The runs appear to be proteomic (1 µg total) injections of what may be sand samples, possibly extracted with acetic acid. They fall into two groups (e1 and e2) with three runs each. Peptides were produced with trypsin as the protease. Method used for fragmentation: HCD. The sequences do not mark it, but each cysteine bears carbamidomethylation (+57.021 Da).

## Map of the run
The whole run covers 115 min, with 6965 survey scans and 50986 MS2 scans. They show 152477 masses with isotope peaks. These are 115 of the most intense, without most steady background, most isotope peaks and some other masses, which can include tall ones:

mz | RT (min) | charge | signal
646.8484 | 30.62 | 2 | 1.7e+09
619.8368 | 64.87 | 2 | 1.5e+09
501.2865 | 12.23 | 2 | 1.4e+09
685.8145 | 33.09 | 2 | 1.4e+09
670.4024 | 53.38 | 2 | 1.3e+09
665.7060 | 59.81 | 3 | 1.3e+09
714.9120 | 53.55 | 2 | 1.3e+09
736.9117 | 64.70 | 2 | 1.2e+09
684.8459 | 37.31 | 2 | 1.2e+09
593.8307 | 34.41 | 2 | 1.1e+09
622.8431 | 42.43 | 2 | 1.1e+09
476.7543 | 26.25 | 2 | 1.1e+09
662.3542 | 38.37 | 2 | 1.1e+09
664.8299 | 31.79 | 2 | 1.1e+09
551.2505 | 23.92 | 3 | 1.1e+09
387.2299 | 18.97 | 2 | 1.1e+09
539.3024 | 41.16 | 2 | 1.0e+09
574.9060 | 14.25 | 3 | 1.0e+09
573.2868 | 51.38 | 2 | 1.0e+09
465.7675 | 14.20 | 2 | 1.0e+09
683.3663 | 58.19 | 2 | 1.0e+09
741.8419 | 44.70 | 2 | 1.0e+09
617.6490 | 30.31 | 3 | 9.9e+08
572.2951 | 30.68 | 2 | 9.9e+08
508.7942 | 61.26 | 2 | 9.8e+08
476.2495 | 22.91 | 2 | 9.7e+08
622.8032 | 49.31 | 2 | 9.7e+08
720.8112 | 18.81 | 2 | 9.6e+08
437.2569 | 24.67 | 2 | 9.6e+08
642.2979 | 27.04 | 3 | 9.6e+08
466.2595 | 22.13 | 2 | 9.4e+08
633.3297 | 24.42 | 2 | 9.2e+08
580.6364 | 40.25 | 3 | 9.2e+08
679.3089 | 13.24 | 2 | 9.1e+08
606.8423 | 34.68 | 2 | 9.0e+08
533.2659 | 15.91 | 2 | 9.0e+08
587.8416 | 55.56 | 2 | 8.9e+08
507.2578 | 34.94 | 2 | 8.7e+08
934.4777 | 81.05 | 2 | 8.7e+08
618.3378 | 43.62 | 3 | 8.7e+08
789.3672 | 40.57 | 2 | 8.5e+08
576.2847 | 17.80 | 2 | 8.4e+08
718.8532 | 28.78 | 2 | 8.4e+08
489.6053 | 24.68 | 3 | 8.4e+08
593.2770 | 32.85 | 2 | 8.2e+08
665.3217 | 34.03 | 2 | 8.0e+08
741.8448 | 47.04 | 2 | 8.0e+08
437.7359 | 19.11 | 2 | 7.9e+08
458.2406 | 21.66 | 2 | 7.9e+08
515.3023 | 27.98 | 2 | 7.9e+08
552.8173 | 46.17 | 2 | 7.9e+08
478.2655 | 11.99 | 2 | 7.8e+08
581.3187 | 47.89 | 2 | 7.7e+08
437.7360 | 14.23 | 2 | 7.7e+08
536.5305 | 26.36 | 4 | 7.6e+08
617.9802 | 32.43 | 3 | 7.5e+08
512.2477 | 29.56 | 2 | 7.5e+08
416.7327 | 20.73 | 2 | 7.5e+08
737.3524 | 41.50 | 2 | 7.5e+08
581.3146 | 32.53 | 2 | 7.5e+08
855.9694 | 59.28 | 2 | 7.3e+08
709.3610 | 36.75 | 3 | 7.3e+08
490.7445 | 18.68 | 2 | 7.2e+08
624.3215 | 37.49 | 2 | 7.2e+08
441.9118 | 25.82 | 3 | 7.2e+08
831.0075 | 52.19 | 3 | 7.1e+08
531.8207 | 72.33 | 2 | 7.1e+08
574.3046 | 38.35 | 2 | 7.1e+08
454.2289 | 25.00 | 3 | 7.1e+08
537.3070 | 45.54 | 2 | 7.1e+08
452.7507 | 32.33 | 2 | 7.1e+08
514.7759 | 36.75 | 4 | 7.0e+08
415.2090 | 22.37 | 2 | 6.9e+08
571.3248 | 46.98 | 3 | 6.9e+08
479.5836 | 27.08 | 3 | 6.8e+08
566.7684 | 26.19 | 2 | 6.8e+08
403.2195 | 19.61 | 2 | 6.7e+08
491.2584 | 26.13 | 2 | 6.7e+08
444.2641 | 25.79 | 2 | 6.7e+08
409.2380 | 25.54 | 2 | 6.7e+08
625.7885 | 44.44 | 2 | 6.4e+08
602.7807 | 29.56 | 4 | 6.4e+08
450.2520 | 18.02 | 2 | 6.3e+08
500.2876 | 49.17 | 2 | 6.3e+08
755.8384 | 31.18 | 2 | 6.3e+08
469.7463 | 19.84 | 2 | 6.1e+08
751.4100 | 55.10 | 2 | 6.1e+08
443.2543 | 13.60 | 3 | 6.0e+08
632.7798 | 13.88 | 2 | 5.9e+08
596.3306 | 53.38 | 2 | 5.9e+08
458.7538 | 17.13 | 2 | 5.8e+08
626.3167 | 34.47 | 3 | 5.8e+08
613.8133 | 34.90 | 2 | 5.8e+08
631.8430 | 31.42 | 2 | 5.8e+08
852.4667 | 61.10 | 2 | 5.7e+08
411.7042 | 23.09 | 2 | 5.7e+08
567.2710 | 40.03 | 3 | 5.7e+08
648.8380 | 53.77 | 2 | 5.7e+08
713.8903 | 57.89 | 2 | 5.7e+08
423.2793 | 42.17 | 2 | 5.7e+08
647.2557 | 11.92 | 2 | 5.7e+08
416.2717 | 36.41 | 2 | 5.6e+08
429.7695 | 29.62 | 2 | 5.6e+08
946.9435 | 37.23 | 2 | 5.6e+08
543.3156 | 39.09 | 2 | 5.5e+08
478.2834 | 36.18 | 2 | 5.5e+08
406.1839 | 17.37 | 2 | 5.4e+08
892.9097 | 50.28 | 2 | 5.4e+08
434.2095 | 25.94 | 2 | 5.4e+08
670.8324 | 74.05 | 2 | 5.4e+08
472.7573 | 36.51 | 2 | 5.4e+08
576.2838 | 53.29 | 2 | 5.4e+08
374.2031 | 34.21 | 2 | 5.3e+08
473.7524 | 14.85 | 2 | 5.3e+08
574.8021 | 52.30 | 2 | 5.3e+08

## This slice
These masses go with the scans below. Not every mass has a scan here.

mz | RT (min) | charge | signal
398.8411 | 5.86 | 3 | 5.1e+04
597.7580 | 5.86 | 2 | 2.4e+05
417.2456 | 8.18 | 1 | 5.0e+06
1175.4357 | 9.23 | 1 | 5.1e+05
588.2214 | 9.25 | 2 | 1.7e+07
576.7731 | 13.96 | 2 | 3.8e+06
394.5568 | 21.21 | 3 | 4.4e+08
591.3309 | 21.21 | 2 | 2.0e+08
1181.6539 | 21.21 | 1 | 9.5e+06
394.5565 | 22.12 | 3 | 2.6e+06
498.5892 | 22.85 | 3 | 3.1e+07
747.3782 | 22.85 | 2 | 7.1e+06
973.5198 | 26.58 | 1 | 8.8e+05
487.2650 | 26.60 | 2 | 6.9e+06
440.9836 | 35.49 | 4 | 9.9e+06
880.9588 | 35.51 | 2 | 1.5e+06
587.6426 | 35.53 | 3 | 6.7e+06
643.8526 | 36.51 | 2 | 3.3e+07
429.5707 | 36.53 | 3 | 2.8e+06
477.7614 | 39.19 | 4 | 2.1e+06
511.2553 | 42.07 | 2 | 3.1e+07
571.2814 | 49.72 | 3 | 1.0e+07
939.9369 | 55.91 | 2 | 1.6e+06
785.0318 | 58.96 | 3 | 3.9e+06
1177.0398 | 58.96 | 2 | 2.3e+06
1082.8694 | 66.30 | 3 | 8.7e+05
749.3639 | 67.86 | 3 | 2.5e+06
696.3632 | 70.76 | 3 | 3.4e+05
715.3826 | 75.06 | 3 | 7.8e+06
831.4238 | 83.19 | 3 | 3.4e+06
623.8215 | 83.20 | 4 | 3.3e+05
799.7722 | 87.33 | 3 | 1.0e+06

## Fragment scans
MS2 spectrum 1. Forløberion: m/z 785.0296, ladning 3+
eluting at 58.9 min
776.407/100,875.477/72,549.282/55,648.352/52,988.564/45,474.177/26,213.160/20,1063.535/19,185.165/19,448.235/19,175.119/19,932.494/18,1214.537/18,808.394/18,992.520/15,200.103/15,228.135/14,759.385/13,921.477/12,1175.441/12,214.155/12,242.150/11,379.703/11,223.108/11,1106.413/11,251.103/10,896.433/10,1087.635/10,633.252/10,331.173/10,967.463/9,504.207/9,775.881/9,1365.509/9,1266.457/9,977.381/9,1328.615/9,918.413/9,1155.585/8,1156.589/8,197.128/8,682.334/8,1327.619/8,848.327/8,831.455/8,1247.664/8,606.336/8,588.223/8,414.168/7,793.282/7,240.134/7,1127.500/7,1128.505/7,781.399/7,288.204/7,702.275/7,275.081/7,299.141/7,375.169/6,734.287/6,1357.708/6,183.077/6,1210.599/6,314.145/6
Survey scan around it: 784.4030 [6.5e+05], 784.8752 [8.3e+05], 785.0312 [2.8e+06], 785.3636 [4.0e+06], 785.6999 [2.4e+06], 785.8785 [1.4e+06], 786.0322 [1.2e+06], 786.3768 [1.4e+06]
Sequences that fit:
1. AQNCPYNEECVLVQVTCIR 99%
Assigned peaks: 175.12 y1, 183.08 b2-NH3, 185.17 internal VL-CO, 200.10 b2, 213.16 internal VL, 228.14 internal VQ, 275.08 internal NC, 288.20 y2, 314.15 b3, 375.17 internal PYN, 379.70 y6-H2O++, 448.24 y3, 474.18 b4, 504.21 internal PYNE, 549.28 y4, 633.25 internal PYNEE, 648.35 y5, 734.29 b6, 759.39 y6-NH3, 776.41 y6, 793.28 internal PYNEEC, 875.48 y7, 977.38 b8, 988.56 y8, 1087.64 y9, 1106.41 b9, 1247.66 y10, 1266.46 b10, 1365.51 b11

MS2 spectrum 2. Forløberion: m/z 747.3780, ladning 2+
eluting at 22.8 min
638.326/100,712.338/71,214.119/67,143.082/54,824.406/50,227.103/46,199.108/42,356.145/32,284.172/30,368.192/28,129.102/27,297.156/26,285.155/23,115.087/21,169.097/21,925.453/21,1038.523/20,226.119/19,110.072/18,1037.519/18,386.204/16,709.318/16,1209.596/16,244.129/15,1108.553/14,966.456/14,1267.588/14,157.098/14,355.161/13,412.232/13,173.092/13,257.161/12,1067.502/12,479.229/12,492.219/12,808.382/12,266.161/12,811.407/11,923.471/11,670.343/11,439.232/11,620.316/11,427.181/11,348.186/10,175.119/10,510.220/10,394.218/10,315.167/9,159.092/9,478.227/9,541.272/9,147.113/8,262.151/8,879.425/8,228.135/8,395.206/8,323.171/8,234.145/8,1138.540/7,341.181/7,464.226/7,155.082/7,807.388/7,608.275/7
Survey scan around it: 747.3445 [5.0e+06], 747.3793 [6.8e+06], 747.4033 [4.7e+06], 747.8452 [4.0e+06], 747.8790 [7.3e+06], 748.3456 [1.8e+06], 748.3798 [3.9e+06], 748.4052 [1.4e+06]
Sequences that fit:
1. AAAATANVWPEQHK 99%
Assigned peaks: 110.07 imm(H), 115.09 a2, 129.10 y1-H2O, 143.08 b2, 147.11 y1, 155.08 internal AT-H2O, 159.09 imm(W), 173.09 internal AT, 199.11 internal PE-CO, 214.12 b3, 226.12 internal AAT-H2O, 227.10 internal PE, 244.13 internal AAT, 257.16 a4, 266.16 y2-H2O, 284.17 y2, 285.16 b4, 315.17 internal AAAT, 355.16 internal PEQ, 368.19 b5-H2O, 386.20 b5, 394.22 y3-H2O, 395.21 y3-NH3, 412.23 y3, 439.23 b6-H2O, 492.22 internal PEQH, 541.27 y4, 620.32 y5-H2O, 638.33 y5, 824.41 y6, 923.47 y7, 1037.52 y8, 1038.52 y8 13C, 1108.55 y9, 1209.60 y10
Probable co-eluting peptide: GVADGGINVPHSESR [z=2] - 157.10 b2, 175.12 y1, 228.14 b3, 262.15 y2, 478.23 y4, 712.34 y6, 811.41 y7, 925.45 y8

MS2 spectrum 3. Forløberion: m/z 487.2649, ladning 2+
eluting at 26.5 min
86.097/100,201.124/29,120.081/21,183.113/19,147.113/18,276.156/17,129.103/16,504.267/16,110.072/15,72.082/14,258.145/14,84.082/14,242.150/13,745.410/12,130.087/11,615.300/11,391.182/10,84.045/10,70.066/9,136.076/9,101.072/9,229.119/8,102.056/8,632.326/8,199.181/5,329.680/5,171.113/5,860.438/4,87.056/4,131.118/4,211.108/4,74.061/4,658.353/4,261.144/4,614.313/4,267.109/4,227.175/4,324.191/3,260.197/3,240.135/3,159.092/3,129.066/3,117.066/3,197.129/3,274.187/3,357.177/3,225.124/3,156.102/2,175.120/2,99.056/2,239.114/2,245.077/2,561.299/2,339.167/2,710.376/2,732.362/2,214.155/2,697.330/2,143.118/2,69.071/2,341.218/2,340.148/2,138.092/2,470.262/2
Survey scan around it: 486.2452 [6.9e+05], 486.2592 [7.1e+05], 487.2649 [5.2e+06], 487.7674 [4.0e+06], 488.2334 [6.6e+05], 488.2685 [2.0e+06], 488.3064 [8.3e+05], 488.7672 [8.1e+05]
Sequences that fit:
1. EVLQLDEK 90%
Assigned peaks: 72.08 imm(V), 84.05 imm(E-H2O), 84.08 imm(K-NH3), 86.10 imm(L/I), 101.07 imm(Q), 102.06 a1, 129.10 y1-H2O, 130.09 y1-NH3, 147.11 y1, 201.12 a2, 211.11 b2-H2O, 214.16 internal LQ-CO, 229.12 b2, 242.15 internal LQ, 245.08 internal DE, 258.15 y2-H2O, 276.16 y2, 324.19 b3-H2O, 341.22 internal VLQ, 357.18 internal QLD, 391.18 y3, 470.26 b4, 504.27 y4, 614.31 y5-H2O, 615.30 y5-NH3, 632.33 y5, 745.41 y6

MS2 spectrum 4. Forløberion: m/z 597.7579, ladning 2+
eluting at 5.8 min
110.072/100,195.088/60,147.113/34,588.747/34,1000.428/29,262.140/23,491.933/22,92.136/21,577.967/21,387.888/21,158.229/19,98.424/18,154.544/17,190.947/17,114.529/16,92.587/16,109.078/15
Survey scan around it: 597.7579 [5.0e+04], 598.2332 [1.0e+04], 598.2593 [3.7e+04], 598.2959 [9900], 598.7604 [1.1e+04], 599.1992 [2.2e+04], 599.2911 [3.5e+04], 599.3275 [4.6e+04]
Sequences that fit:
1. HGTSSSSSMADK 90%
Assigned peaks: 110.07 imm(H), 147.11 y1, 195.09 b2, 262.14 y2, 588.75 parent-H2O++, 1000.43 y10

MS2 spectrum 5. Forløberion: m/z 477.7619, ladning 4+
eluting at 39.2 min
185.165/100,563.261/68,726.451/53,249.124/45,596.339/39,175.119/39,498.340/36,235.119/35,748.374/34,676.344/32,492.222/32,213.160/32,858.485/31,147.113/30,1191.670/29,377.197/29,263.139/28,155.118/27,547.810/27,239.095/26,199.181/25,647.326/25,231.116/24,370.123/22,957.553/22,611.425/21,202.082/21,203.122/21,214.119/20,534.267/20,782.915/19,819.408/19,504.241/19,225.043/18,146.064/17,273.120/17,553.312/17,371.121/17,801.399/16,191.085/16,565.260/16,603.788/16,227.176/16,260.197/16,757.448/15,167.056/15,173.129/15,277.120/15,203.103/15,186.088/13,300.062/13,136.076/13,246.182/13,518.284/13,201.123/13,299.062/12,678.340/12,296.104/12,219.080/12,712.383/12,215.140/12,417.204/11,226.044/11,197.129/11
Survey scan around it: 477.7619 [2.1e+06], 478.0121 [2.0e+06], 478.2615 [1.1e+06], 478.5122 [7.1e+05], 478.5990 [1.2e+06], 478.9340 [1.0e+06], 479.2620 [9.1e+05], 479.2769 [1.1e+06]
Sequences that fit:
1. IVMSNATPHVTFNHLVK 99%
Assigned peaks: 147.11 y1, 185.17 a2, 213.16 b2, 246.18 y2, 273.12 internal SNA, 547.81 y9++, 596.34 y10++, 782.92 y14++, 858.49 y7, 957.55 y8, 1191.67 y10

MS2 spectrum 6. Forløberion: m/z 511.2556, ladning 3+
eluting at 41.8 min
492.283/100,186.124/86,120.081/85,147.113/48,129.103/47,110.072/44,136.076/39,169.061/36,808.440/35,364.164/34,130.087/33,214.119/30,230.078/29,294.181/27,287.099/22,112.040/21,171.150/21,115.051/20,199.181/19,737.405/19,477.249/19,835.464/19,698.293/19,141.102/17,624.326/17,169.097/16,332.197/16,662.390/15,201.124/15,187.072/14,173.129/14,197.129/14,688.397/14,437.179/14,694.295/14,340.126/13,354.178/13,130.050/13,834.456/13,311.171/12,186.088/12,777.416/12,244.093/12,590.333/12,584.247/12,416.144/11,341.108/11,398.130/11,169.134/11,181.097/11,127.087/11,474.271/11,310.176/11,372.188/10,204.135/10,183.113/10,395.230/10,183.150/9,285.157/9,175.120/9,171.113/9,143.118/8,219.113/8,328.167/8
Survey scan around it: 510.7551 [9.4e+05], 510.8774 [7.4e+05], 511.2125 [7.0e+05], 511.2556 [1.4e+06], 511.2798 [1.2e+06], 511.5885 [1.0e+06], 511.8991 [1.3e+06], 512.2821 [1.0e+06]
Sequences that fit:
1. HSDPFNPLGPWHK 85%
2. something unlisted 15%
Assigned peaks: 110.07 imm(H), 120.08 imm(F), 129.10 y1-H2O, 130.09 y1-NH3, 147.11 y1, 340.13 b3, 437.18 b4, 584.25 b5, 624.33 y5, 698.29 b6, 737.41 y6, 834.46 y7

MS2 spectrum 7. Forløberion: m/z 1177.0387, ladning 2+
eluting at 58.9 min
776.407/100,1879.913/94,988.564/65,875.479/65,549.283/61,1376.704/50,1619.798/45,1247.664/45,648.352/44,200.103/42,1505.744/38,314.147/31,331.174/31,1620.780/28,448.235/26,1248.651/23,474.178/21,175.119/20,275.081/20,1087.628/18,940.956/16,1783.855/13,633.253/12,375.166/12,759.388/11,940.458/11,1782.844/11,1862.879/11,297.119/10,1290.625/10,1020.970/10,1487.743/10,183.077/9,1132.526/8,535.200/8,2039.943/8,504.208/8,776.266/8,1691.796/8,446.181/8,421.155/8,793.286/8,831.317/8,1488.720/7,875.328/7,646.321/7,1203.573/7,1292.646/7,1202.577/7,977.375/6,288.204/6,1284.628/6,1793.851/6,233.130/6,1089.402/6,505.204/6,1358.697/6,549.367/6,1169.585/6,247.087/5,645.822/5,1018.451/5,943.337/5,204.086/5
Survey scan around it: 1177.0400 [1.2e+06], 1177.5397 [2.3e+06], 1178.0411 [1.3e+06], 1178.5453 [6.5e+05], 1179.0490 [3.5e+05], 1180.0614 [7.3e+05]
Same neutral mass as scan 1, at another charge and at about the same time. The peaks in common include scan 1's y3, y4, y5, y6, y7, y8, y9 and y10.
Sequences that fit:
1. AQNCPYNEECVLVQVTCIR 99%
Assigned peaks: 175.12 y1, 183.08 b2-NH3, 200.10 b2, 247.09 internal NC-CO, 275.08 internal NC, 288.20 y2, 297.12 b3-NH3, 314.15 b3, 375.17 internal PYN, 421.16 internal CPY, 446.18 a4, 448.24 y3, 474.18 b4, 504.21 internal PYNE, 535.20 internal NCPY, 549.28 y4, 633.25 internal PYNEE, 648.35 y5, 759.39 y6-NH3, 776.41 y6, 793.29 internal PYNEEC, 831.32 b7-NH3, 875.48 y7, 940.46 y15++, 940.96 y15++ 13C, 977.38 b8, 988.56 y8, 1087.63 y9, 1089.40 b9-NH3, 1132.53 y18-H2O++, 1247.66 y10, 1358.70 y11-H2O, 1376.70 y11, 1487.74 y12-H2O, 1488.72 y12-NH3, 1505.74 y12, 1619.80 y13, 1782.84 y14, 1783.86 y14 13C, 1862.88 y15-NH3, 1879.91 y15, 2039.94 y16

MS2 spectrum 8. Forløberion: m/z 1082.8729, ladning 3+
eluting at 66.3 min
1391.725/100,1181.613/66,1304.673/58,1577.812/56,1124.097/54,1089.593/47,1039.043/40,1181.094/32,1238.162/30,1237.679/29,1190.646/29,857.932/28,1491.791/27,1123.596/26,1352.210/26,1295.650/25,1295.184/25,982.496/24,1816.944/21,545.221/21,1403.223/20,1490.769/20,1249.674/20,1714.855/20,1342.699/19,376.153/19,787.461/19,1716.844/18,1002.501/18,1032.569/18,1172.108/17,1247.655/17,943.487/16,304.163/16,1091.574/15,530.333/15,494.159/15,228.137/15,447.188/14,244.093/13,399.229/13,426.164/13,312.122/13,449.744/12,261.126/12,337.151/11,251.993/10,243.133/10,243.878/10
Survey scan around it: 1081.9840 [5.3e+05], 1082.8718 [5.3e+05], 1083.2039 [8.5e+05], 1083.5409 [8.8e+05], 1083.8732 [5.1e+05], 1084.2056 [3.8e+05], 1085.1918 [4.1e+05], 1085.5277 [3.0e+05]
Sequences that fit:
1. EAENTNNLDGILFTHSVSGGTGSGTGSLLLER 90%
Assigned peaks: 243.13 internal LE, 244.09 internal EN, 304.16 y2, 312.12 b3-H2O, 399.23 y3-H2O, 426.16 b4-H2O, 530.33 y4, 545.22 b5, 787.46 y7, 857.93 y18++, 1032.57 y10, 1089.59 y11, 1123.60 y23++, 1124.10 y23++ 13C, 1172.11 y24-H2O++, 1181.09 y24++, 1190.65 y12, 1247.66 y13, 1304.67 y14, 1342.70 y27-H2O++, 1391.73 y15, 1490.77 y16, 1577.81 y17, 1714.86 y18

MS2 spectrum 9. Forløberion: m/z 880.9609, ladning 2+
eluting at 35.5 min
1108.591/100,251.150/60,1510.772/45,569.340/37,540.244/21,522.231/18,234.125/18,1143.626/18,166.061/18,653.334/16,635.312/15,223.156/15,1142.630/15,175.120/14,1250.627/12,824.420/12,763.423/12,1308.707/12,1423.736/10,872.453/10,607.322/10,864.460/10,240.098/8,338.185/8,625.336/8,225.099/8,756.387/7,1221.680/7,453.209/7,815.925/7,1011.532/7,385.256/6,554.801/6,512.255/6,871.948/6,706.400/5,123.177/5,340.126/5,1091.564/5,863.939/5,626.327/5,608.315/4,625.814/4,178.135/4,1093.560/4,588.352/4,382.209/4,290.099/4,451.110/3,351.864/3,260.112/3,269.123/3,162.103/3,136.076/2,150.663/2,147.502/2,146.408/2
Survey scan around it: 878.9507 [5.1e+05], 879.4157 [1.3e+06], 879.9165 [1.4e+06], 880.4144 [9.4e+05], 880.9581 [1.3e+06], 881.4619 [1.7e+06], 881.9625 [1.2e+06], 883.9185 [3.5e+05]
Sequences that fit:
1. LHSDSLPFTGHPSPLR 99%
Assigned peaks: 175.12 y1, 223.16 a2, 225.10 internal HS, 251.15 b2, 290.10 internal SDS, 338.19 b3, 340.13 internal HSD, 385.26 y3, 453.21 b4, 522.23 b5-H2O, 540.24 b5, 554.80 y10++, 569.34 y5, 625.34 a6, 635.31 b6-H2O, 653.33 b6, 706.40 y6, 763.42 y7, 824.42 y15++, 864.46 y8, 871.95 parent-H2O++, 872.45 parent-NH3++, 1011.53 y9, 1091.56 y10-NH3, 1108.59 y10, 1221.68 y11, 1308.71 y12, 1423.74 y13, 1510.77 y14

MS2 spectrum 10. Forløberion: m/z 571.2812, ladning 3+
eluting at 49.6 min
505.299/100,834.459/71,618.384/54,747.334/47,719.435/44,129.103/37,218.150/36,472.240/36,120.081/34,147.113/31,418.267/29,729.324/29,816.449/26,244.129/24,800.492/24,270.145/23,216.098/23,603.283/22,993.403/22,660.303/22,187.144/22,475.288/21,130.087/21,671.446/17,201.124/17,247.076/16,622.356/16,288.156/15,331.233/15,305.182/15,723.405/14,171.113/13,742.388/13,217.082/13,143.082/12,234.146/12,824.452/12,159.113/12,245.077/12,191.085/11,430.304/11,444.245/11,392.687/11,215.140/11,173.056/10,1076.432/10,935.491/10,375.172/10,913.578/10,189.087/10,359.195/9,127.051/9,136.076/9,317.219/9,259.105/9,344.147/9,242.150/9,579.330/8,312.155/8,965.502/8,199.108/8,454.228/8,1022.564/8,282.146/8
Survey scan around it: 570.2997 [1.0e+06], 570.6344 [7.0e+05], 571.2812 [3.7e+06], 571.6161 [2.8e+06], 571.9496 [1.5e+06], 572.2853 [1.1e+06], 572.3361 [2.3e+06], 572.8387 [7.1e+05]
Sequences that fit:
1. KDEVMGSMDTLSSLAK 99%
Assigned peaks: 129.10 y1-H2O, 130.09 y1-NH3, 147.11 y1, 187.14 internal TL-CO, 189.09 internal DT-CO, 201.12 y2-NH3, 215.14 internal TL, 217.08 internal DT, 218.15 y2, 244.13 b2, 245.08 internal DE, 247.08 internal MD, 270.15 internal LSS-H2O, 288.16 internal LSS, 331.23 y3, 344.15 internal DEV, 359.20 internal SSLA, 375.17 internal VMGS, 418.27 y4, 444.25 a4, 454.23 b4-H2O, 472.24 b4, 505.30 y5, 603.28 b5, 618.38 y6, 660.30 b6, 719.44 y7, 729.32 b7-H2O, 747.33 b7, 816.45 y8-H2O, 834.46 y8, 965.50 y9, 993.40 b9, 1076.43 b10-H2O

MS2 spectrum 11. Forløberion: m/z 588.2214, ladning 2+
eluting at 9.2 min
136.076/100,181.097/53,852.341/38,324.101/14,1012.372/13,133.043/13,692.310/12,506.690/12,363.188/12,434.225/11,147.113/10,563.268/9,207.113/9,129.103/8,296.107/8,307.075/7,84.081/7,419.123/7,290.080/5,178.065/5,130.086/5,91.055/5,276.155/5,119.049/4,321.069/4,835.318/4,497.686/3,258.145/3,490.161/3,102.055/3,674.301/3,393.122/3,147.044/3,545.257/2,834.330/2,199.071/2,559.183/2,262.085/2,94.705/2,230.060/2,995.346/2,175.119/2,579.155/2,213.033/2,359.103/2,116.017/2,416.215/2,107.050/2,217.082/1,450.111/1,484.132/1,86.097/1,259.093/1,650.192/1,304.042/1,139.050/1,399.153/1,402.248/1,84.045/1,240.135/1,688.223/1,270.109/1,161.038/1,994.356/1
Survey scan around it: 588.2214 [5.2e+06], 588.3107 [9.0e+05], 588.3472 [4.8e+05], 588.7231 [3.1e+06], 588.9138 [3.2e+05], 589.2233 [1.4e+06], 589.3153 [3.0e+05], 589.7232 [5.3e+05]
Sequences that fit:
1. YCCEEASEK 99%
Assigned peaks: 84.05 imm(E-H2O), 84.08 imm(K-NH3), 102.06 imm(E), 129.10 y1-H2O, 130.09 y1-NH3, 133.04 imm(C(cam)), 136.08 imm(Y), 147.11 y1, 199.07 internal SE-H2O, 217.08 internal SE, 258.15 y2-H2O, 259.09 internal EE, 262.09 internal CE-CO, 276.16 y2, 290.08 internal CE, 296.11 a2, 321.07 internal CC, 324.10 b2, 363.19 y3, 416.22 y4-H2O, 419.12 internal CEE, 434.23 y4, 450.11 internal CCE, 484.13 b3, 490.16 internal CEEA, 497.69 y8-H2O++, 506.69 y8++, 545.26 y5-H2O, 563.27 y5, 579.16 internal CCEE, 674.30 y6-H2O, 692.31 y6, 834.33 y7-H2O, 835.32 y7-NH3, 852.34 y7, 994.36 y8-H2O, 995.35 y8-NH3, 1012.37 y8

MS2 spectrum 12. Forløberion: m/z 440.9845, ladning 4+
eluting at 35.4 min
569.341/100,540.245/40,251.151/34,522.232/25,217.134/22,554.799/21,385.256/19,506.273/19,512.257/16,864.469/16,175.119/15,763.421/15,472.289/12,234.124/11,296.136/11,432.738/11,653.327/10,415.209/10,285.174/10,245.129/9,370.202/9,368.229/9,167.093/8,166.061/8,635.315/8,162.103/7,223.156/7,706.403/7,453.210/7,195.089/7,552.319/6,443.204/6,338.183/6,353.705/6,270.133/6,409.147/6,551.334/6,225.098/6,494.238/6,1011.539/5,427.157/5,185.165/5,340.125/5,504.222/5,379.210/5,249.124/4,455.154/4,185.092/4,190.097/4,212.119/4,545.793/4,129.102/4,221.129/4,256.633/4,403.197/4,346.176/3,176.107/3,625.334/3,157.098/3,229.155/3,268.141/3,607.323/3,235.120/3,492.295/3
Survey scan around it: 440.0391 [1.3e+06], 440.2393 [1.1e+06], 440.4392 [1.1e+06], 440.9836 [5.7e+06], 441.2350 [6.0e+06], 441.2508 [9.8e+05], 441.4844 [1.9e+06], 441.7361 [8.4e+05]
The same neutral mass as scan 9, in a different charge state and at about the same time. The peaks in common include scan 9's y1, y3, y5, y6, y7, y8, y9 and y10++.
Sequences that fit:
1. LHSDSLPFTGHPSPLR 99%
Assigned peaks: 157.10 internal PS-CO, 167.09 internal GH-CO, 175.12 y1, 185.09 internal PS, 195.09 internal GH, 217.13 internal PF-CO, 221.13 internal FT-CO, 223.16 a2, 225.10 internal HS, 235.12 internal HP, 245.13 internal PF, 249.12 internal FT, 251.15 b2, 285.17 y5++, 296.14 internal TGH, 338.18 b3, 340.13 internal HSD, 346.18 internal PFT, 353.71 y6++, 368.23 y3-NH3, 370.20 y10+++, 385.26 y3, 403.20 internal PFTG, 427.16 internal HSDS, 432.74 y8++, 443.20 internal FTGH, 453.21 b4, 472.29 y4, 506.27 y9++, 522.23 b5-H2O, 540.25 b5, 545.79 y10-H2O++, 551.33 y5-H2O, 552.32 y5-NH3, 554.80 y10++, 569.34 y5, 625.33 a6, 635.32 b6-H2O, 653.33 b6, 706.40 y6, 763.42 y7, 864.47 y8, 1011.54 y9

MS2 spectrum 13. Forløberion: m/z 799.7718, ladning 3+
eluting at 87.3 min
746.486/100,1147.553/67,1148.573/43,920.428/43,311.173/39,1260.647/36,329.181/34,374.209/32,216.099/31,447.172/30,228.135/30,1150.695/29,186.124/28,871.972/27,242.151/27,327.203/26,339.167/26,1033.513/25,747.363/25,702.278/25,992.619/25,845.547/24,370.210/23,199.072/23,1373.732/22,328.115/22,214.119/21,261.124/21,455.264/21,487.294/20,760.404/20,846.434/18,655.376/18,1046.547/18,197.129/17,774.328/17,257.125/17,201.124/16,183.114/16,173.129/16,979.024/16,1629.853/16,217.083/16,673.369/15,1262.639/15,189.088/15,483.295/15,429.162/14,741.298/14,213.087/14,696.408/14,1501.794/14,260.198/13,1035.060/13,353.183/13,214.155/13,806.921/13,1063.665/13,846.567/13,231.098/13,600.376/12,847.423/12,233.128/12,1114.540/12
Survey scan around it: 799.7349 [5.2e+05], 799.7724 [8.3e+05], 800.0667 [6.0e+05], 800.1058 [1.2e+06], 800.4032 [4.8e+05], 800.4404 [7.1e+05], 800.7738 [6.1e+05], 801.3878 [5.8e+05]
Sequences that fit:
1. LSQINVLQQLINICSHEFLK 99%
Assigned peaks: 173.13 a2, 183.11 b2-H2O, 201.12 b2, 260.20 y2, 311.17 b3-H2O, 327.20 internal INV, 329.18 b3, 370.21 internal LQQ, 455.26 internal QINV, 483.30 internal LQQL, 655.38 b6, 673.37 y5, 760.40 y6, 806.92 y13-NH3++, 871.97 y14++, 920.43 y7, 1033.51 y8, 1035.06 y17++, 1147.55 y9, 1260.65 y10, 1373.73 y11, 1501.79 y12, 1629.85 y13

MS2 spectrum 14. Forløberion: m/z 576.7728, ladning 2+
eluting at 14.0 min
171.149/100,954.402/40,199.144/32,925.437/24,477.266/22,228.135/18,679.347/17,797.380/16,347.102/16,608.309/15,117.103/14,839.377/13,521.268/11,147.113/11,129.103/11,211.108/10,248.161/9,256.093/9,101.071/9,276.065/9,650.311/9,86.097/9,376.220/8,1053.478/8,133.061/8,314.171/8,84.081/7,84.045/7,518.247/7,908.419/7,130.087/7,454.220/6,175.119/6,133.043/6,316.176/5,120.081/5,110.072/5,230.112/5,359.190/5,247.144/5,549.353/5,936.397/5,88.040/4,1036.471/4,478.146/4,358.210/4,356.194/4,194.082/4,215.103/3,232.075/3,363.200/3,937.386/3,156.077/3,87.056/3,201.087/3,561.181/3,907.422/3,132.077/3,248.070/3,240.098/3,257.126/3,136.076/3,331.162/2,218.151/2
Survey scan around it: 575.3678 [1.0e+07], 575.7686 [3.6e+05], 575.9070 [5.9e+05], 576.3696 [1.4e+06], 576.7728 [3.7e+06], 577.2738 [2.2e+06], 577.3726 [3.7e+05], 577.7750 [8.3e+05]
Sequences that fit:
1. VVDCAMTQTK 99%
Assigned peaks: 84.05 imm(Q-NH3), 84.08 imm(K-NH3), 88.04 imm(D), 101.07 imm(Q), 129.10 y1-H2O, 130.09 y1-NH3, 133.04 imm(C(cam)), 147.11 y1, 171.15 a2, 199.14 b2, 215.10 internal VD, 230.11 internal TQ, 232.08 internal CA, 248.07 internal DC-CO, 248.16 y2, 276.07 internal DC, 314.17 b3, 331.16 internal TQT, 347.10 internal DCA, 358.21 y3-H2O, 359.19 y3-NH3, 376.22 y3, 477.27 y4, 478.15 internal DCAM, 608.31 y5, 679.35 y6, 839.38 y7, 936.40 y8-H2O, 954.40 y8, 1053.48 y9

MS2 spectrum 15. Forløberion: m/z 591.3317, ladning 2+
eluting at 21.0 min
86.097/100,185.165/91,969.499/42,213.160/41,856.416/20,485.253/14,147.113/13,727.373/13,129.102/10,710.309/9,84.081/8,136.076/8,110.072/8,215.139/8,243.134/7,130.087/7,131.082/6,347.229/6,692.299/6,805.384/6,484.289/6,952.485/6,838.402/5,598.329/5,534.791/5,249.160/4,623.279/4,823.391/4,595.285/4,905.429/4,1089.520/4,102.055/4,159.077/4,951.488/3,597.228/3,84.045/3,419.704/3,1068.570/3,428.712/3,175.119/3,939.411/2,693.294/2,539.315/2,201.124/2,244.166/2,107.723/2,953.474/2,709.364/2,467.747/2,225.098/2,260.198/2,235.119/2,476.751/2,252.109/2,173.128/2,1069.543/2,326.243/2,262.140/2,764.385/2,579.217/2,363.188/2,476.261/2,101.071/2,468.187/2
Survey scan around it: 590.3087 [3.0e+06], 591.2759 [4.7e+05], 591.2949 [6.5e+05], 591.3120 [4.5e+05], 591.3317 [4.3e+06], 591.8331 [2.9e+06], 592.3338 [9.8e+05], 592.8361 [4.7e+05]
Sequences that fit:
1. LVLEENHSIK 99%
Assigned peaks: 84.05 imm(E-H2O), 84.08 imm(K-NH3), 86.10 imm(L/I), 102.06 imm(E), 110.07 imm(H), 129.10 y1-H2O, 130.09 y1-NH3, 147.11 y1, 173.13 internal SI-CO, 185.17 a2, 201.12 internal SI, 213.16 b2, 215.14 internal LE-CO, 225.10 internal HS, 243.13 internal LE, 252.11 internal NH, 260.20 y2, 326.24 b3, 347.23 y3, 419.70 y7-H2O++, 428.71 y7++, 468.19 internal ENHS, 484.29 y4, 485.25 y8++, 534.79 y9++, 598.33 y5, 709.36 y6-H2O, 727.37 y6, 838.40 y7-H2O, 856.42 y7, 905.43 b8-NH3, 951.49 y8-H2O, 969.50 y8, 1068.57 y9

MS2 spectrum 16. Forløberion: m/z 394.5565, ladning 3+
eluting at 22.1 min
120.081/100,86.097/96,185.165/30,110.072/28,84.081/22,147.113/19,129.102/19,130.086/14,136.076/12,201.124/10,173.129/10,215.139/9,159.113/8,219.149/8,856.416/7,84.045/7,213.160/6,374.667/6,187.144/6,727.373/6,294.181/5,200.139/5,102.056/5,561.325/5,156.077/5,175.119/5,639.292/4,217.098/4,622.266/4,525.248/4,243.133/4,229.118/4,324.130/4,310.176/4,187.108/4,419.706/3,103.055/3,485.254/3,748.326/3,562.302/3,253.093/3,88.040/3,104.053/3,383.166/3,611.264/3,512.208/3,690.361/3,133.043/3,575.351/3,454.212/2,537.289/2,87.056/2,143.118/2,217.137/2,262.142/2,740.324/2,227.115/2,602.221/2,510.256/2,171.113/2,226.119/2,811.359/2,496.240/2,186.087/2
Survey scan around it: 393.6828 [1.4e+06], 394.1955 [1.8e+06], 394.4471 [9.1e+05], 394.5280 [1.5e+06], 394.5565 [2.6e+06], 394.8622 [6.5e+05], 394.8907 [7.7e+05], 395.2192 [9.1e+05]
The same neutral mass as scan 15, at another charge. Shared peaks include scan 15's b2, y1, y6, y7 and y8++.
Sequences that fit:
1. LVLEENHSIK 90%
Assigned peaks: 84.05 imm(E-H2O), 84.08 imm(K-NH3), 86.10 imm(L/I), 87.06 imm(N), 102.06 imm(E), 110.07 imm(H), 129.10 y1-H2O, 130.09 y1-NH3, 147.11 y1, 185.17 a2, 213.16 b2, 419.71 y7-H2O++, 485.25 y8++, 727.37 y6, 856.42 y7

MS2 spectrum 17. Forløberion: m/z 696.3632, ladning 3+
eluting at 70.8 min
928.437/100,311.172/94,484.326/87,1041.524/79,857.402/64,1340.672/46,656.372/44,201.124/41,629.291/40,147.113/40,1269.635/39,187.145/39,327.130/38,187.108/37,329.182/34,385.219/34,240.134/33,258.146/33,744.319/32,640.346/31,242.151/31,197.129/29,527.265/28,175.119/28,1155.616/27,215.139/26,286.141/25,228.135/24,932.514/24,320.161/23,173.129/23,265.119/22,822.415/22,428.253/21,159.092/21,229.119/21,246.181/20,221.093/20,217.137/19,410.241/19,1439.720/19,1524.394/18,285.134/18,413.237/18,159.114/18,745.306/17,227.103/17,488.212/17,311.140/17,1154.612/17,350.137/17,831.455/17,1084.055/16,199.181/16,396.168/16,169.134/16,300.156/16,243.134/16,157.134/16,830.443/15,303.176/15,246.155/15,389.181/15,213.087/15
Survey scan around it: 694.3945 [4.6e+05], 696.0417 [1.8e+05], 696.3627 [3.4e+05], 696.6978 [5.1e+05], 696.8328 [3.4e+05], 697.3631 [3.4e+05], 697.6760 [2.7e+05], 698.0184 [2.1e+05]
Sequences that fit:
1. AAVSVYGVADLLALDEDTHK 99%
Assigned peaks: 147.11 y1, 228.14 internal GVA, 240.13 internal AVS-H2O, 242.15 b3, 258.15 internal AVS, 286.14 internal VAD, 300.16 internal ADL, 311.17 b4-H2O, 320.16 internal VYG, 329.18 b4, 385.22 y3, 410.24 b5-H2O, 413.24 internal ADLL, 428.25 b5, 629.29 y5, 744.32 y6, 857.40 y7, 928.44 y8, 1041.52 y9, 1154.61 y10, 1269.64 y11, 1340.67 y12

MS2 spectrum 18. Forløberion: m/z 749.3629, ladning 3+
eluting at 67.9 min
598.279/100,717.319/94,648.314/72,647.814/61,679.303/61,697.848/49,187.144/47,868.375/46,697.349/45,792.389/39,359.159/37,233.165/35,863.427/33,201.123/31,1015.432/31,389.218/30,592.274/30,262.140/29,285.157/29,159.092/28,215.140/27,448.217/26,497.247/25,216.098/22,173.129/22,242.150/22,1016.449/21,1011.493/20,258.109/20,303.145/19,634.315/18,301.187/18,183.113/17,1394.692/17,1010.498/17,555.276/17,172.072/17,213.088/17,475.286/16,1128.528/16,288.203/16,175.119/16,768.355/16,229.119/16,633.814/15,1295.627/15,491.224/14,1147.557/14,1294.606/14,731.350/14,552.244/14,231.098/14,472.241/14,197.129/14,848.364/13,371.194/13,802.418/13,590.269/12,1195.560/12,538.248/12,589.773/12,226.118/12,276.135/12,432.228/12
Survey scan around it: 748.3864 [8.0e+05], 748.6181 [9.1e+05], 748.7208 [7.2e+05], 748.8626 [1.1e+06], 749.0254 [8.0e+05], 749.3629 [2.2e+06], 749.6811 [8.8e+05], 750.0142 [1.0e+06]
Sequences that fit:
1. FIQIQEQTELFSNEFEDK via the M+1 peak 85%
2. something unlisted 15%
Assigned peaks: 233.17 a2, 262.14 y2, 389.22 b3, 538.25 y4, 868.38 y7, 1015.43 y8, 1128.53 y9

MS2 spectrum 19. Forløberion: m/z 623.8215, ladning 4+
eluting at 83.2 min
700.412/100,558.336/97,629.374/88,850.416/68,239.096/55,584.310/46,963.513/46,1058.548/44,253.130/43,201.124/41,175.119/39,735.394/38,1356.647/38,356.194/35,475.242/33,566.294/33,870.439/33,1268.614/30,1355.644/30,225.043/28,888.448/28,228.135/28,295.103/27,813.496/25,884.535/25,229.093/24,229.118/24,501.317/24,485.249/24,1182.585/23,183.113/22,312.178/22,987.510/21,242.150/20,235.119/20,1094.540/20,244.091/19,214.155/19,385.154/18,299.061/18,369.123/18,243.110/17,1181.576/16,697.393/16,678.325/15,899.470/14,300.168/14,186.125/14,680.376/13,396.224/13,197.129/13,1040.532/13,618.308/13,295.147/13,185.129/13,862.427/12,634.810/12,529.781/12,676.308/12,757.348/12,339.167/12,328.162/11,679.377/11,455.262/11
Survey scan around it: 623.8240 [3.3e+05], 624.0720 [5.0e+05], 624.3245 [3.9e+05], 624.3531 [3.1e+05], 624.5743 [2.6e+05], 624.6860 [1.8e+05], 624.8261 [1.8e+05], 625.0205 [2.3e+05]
Sequences that fit:
1. EVINQILGGNVSSSMIDLFYHR 99%
Assigned peaks: 175.12 y1, 201.12 a2, 228.14 internal LGG, 229.09 internal GGN, 229.12 b2, 295.15 y2-NH3, 312.18 y2, 328.16 internal GGNV, 356.19 internal INQ, 455.26 internal VINQ, 475.24 y3, 566.29 b5-H2O, 584.31 b5, 634.81 y10++, 678.33 y11++, 679.38 b6-H2O, 697.39 b6, 735.39 y5, 850.42 y6, 963.51 y7, 1094.54 y8, 1181.58 y9, 1268.61 y10, 1355.64 y11, 1356.65 y11 13C

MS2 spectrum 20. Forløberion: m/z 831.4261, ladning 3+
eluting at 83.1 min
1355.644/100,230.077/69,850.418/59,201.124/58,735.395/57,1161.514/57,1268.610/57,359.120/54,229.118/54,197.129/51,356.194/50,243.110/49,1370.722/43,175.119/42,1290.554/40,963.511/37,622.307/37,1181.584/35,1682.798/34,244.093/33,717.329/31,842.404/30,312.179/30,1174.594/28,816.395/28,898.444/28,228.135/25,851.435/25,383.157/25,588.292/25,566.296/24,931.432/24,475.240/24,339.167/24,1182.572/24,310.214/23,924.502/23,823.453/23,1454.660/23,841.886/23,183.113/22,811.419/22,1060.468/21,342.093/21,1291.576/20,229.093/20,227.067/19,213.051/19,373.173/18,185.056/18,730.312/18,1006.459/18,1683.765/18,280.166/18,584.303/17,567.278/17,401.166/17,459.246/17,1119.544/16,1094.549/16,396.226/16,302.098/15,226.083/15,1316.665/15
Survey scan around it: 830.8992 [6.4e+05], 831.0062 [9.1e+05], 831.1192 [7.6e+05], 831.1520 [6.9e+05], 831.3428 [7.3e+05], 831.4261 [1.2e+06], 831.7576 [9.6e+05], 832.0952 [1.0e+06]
Same neutral mass as scan 19, at another charge and at about the same time. Recurring here: scan 19's y3, y5, y6, y7, y8, y9, y10 and y11.
Sequences that fit:
1. EVINQILGGNVSSSMIDLFYHR 99%
Assigned peaks: 175.12 y1, 201.12 a2, 228.14 internal LGG, 229.09 internal GGN, 229.12 b2, 312.18 y2, 356.19 internal INQ, 475.24 y3, 566.30 b5-H2O, 567.28 b5-NH3, 584.30 b5, 622.31 y4, 735.40 y5, 850.42 y6, 898.44 y16++, 924.50 b9, 963.51 y7, 1094.55 y8, 1181.58 y9, 1268.61 y10, 1355.64 y11, 1682.80 y15

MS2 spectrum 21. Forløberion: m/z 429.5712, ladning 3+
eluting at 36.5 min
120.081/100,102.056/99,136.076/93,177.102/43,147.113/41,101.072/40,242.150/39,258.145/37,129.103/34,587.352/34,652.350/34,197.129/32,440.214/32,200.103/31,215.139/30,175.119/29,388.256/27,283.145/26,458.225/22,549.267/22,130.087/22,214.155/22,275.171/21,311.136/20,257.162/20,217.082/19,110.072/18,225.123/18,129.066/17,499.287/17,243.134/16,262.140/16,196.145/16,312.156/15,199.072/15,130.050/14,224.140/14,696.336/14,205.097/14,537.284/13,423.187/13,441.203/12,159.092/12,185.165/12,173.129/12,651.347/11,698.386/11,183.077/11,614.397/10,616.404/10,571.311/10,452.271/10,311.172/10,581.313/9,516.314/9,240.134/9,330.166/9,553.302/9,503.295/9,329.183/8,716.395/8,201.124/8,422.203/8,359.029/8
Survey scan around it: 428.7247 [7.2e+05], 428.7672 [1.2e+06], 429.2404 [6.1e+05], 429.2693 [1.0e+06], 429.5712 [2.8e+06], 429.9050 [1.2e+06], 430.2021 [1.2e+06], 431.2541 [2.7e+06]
Sequences that fit:
1. QLSELEAQIQK 99%
Assigned peaks: 101.07 a1, 102.06 imm(E), 129.10 y1-H2O, 130.09 y1-NH3, 147.11 y1, 214.16 a2, 224.14 b2-H2O, 225.12 b2-NH3, 242.15 b2, 257.16 y2-H2O, 258.15 y2-NH3, 275.17 y2, 311.17 b3-H2O, 312.16 b3-NH3, 329.18 b3, 330.17 internal LSE, 388.26 y3, 440.21 b4-H2O, 441.20 b4-NH3, 458.23 b4, 499.29 y4-NH3, 516.31 y4, 553.30 b5-H2O, 571.31 b5, 587.35 y5, 698.39 y6-H2O, 716.40 y6

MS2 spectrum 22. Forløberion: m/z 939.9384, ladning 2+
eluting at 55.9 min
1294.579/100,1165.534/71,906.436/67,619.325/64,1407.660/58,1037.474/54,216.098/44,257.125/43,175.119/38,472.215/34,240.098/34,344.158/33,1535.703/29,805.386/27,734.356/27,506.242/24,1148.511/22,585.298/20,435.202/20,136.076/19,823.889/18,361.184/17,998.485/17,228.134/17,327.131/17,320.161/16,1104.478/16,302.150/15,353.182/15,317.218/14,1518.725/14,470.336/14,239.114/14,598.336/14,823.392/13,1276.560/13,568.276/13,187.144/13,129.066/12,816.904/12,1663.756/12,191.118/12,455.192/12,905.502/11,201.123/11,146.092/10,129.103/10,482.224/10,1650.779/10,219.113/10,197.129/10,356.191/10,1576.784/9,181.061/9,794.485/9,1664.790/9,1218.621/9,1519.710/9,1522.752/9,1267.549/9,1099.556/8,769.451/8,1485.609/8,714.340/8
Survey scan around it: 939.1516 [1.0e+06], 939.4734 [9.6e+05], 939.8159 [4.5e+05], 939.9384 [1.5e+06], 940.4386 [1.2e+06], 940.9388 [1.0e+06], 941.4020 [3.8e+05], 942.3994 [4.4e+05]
Sequences that fit:
1. SQQQLEQMTADLAMER 99%
Assigned peaks: 175.12 y1, 216.10 b2, 257.13 internal QQ, 327.13 b3-NH3, 344.16 b3, 435.20 y3, 455.19 b4-NH3, 472.22 b4, 506.24 y4, 568.28 b5-NH3, 585.30 b5, 619.33 y5, 714.34 b6, 734.36 y6, 805.39 y7, 823.39 y14-H2O++, 823.89 y14-NH3++, 906.44 y8, 1037.47 y9, 1148.51 y10-NH3, 1165.53 y10, 1276.56 y11-H2O, 1294.58 y11, 1407.66 y12, 1535.70 y13, 1663.76 y14

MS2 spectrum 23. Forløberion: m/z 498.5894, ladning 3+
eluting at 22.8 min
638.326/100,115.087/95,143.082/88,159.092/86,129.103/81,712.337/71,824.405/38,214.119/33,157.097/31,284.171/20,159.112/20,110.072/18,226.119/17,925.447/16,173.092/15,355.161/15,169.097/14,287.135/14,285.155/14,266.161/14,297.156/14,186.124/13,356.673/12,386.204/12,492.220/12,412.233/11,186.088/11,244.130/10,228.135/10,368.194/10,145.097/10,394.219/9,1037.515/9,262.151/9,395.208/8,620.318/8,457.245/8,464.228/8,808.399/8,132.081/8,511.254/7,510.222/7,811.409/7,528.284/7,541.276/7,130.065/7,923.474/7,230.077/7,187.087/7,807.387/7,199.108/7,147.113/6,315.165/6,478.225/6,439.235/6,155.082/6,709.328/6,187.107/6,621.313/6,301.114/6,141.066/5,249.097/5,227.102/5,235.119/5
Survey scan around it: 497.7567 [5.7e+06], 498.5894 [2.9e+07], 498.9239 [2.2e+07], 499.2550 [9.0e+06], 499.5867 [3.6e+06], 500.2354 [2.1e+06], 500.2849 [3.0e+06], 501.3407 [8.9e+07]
The same neutral mass as scan 2, in a different charge state and at about the same time. The peaks in common include scan 2's y1, y2, y3, y4, y5, y6, y7 and y8.
Sequences that fit:
1. AAAATANVWPEQHK 99%
Assigned peaks: 110.07 imm(H), 115.09 a2, 129.10 y1-H2O, 143.08 b2, 145.10 internal AT-CO, 147.11 y1, 155.08 internal AT-H2O, 159.09 imm(W), 173.09 internal AT, 186.09 internal AN, 186.12 a3, 199.11 internal PE-CO, 214.12 b3, 226.12 internal AAT-H2O, 227.10 internal PE, 244.13 internal AAT, 266.16 y2-H2O, 284.17 y2, 285.16 b4, 287.14 internal TAN, 315.17 internal AAAT, 355.16 internal PEQ, 368.19 b5-H2O, 386.20 b5, 394.22 y3-H2O, 395.21 y3-NH3, 412.23 y3, 439.24 b6-H2O, 457.25 b6, 492.22 internal PEQH, 541.28 y4, 620.32 y5-H2O, 638.33 y5, 807.39 y6-NH3, 824.41 y6, 923.47 y7, 1037.52 y8
Probable co-eluting peptide: GVADGGINVPHSESR [z=3] - 157.10 b2, 228.14 b3, 262.15 y2, 478.23 y4, 712.34 y6, 811.41 y7, 925.45 y8

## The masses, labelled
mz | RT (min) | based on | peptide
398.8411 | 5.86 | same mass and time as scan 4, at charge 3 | HGTSSSSSMADK
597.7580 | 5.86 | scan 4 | HGTSSSSSMADK
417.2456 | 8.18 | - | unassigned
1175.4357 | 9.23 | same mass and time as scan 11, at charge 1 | YCCEEASEK
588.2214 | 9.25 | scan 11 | YCCEEASEK
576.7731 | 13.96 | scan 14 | VVDCAMTQTK
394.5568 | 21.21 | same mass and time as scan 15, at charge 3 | LVLEENHSIK
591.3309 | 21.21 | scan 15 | LVLEENHSIK
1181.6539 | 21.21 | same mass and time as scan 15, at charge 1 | LVLEENHSIK
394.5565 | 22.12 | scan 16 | LVLEENHSIK
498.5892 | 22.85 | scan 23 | AAAATANVWPEQHK
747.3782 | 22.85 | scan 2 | AAAATANVWPEQHK
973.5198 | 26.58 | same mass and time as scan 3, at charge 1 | EVLQLDEK
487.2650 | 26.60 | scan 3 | EVLQLDEK
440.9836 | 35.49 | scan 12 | LHSDSLPFTGHPSPLR
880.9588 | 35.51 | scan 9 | LHSDSLPFTGHPSPLR
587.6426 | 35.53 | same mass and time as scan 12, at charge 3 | LHSDSLPFTGHPSPLR
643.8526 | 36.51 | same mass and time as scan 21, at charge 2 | QLSELEAQIQK
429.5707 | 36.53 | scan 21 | QLSELEAQIQK
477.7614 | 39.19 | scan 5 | IVMSNATPHVTFNHLVK
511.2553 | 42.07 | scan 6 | HSDPFNPLGPWHK
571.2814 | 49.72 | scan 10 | KDEVMGSMDTLSSLAK
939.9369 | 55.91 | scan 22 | SQQQLEQMTADLAMER
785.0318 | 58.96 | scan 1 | AQNCPYNEECVLVQVTCIR
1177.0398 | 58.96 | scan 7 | AQNCPYNEECVLVQVTCIR
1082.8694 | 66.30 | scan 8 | EAENTNNLDGILFTHSVSGGTGSGTGSLLLER
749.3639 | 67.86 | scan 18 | FIQIQEQTELFSNEFEDK via the M+1 peak
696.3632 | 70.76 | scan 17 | AAVSVYGVADLLALDEDTHK
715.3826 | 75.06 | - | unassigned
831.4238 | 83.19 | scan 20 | EVINQILGGNVSSSMIDLFYHR
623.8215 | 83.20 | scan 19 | EVINQILGGNVSSSMIDLFYHR
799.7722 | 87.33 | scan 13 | LSQINVLQQLINICSHEFLK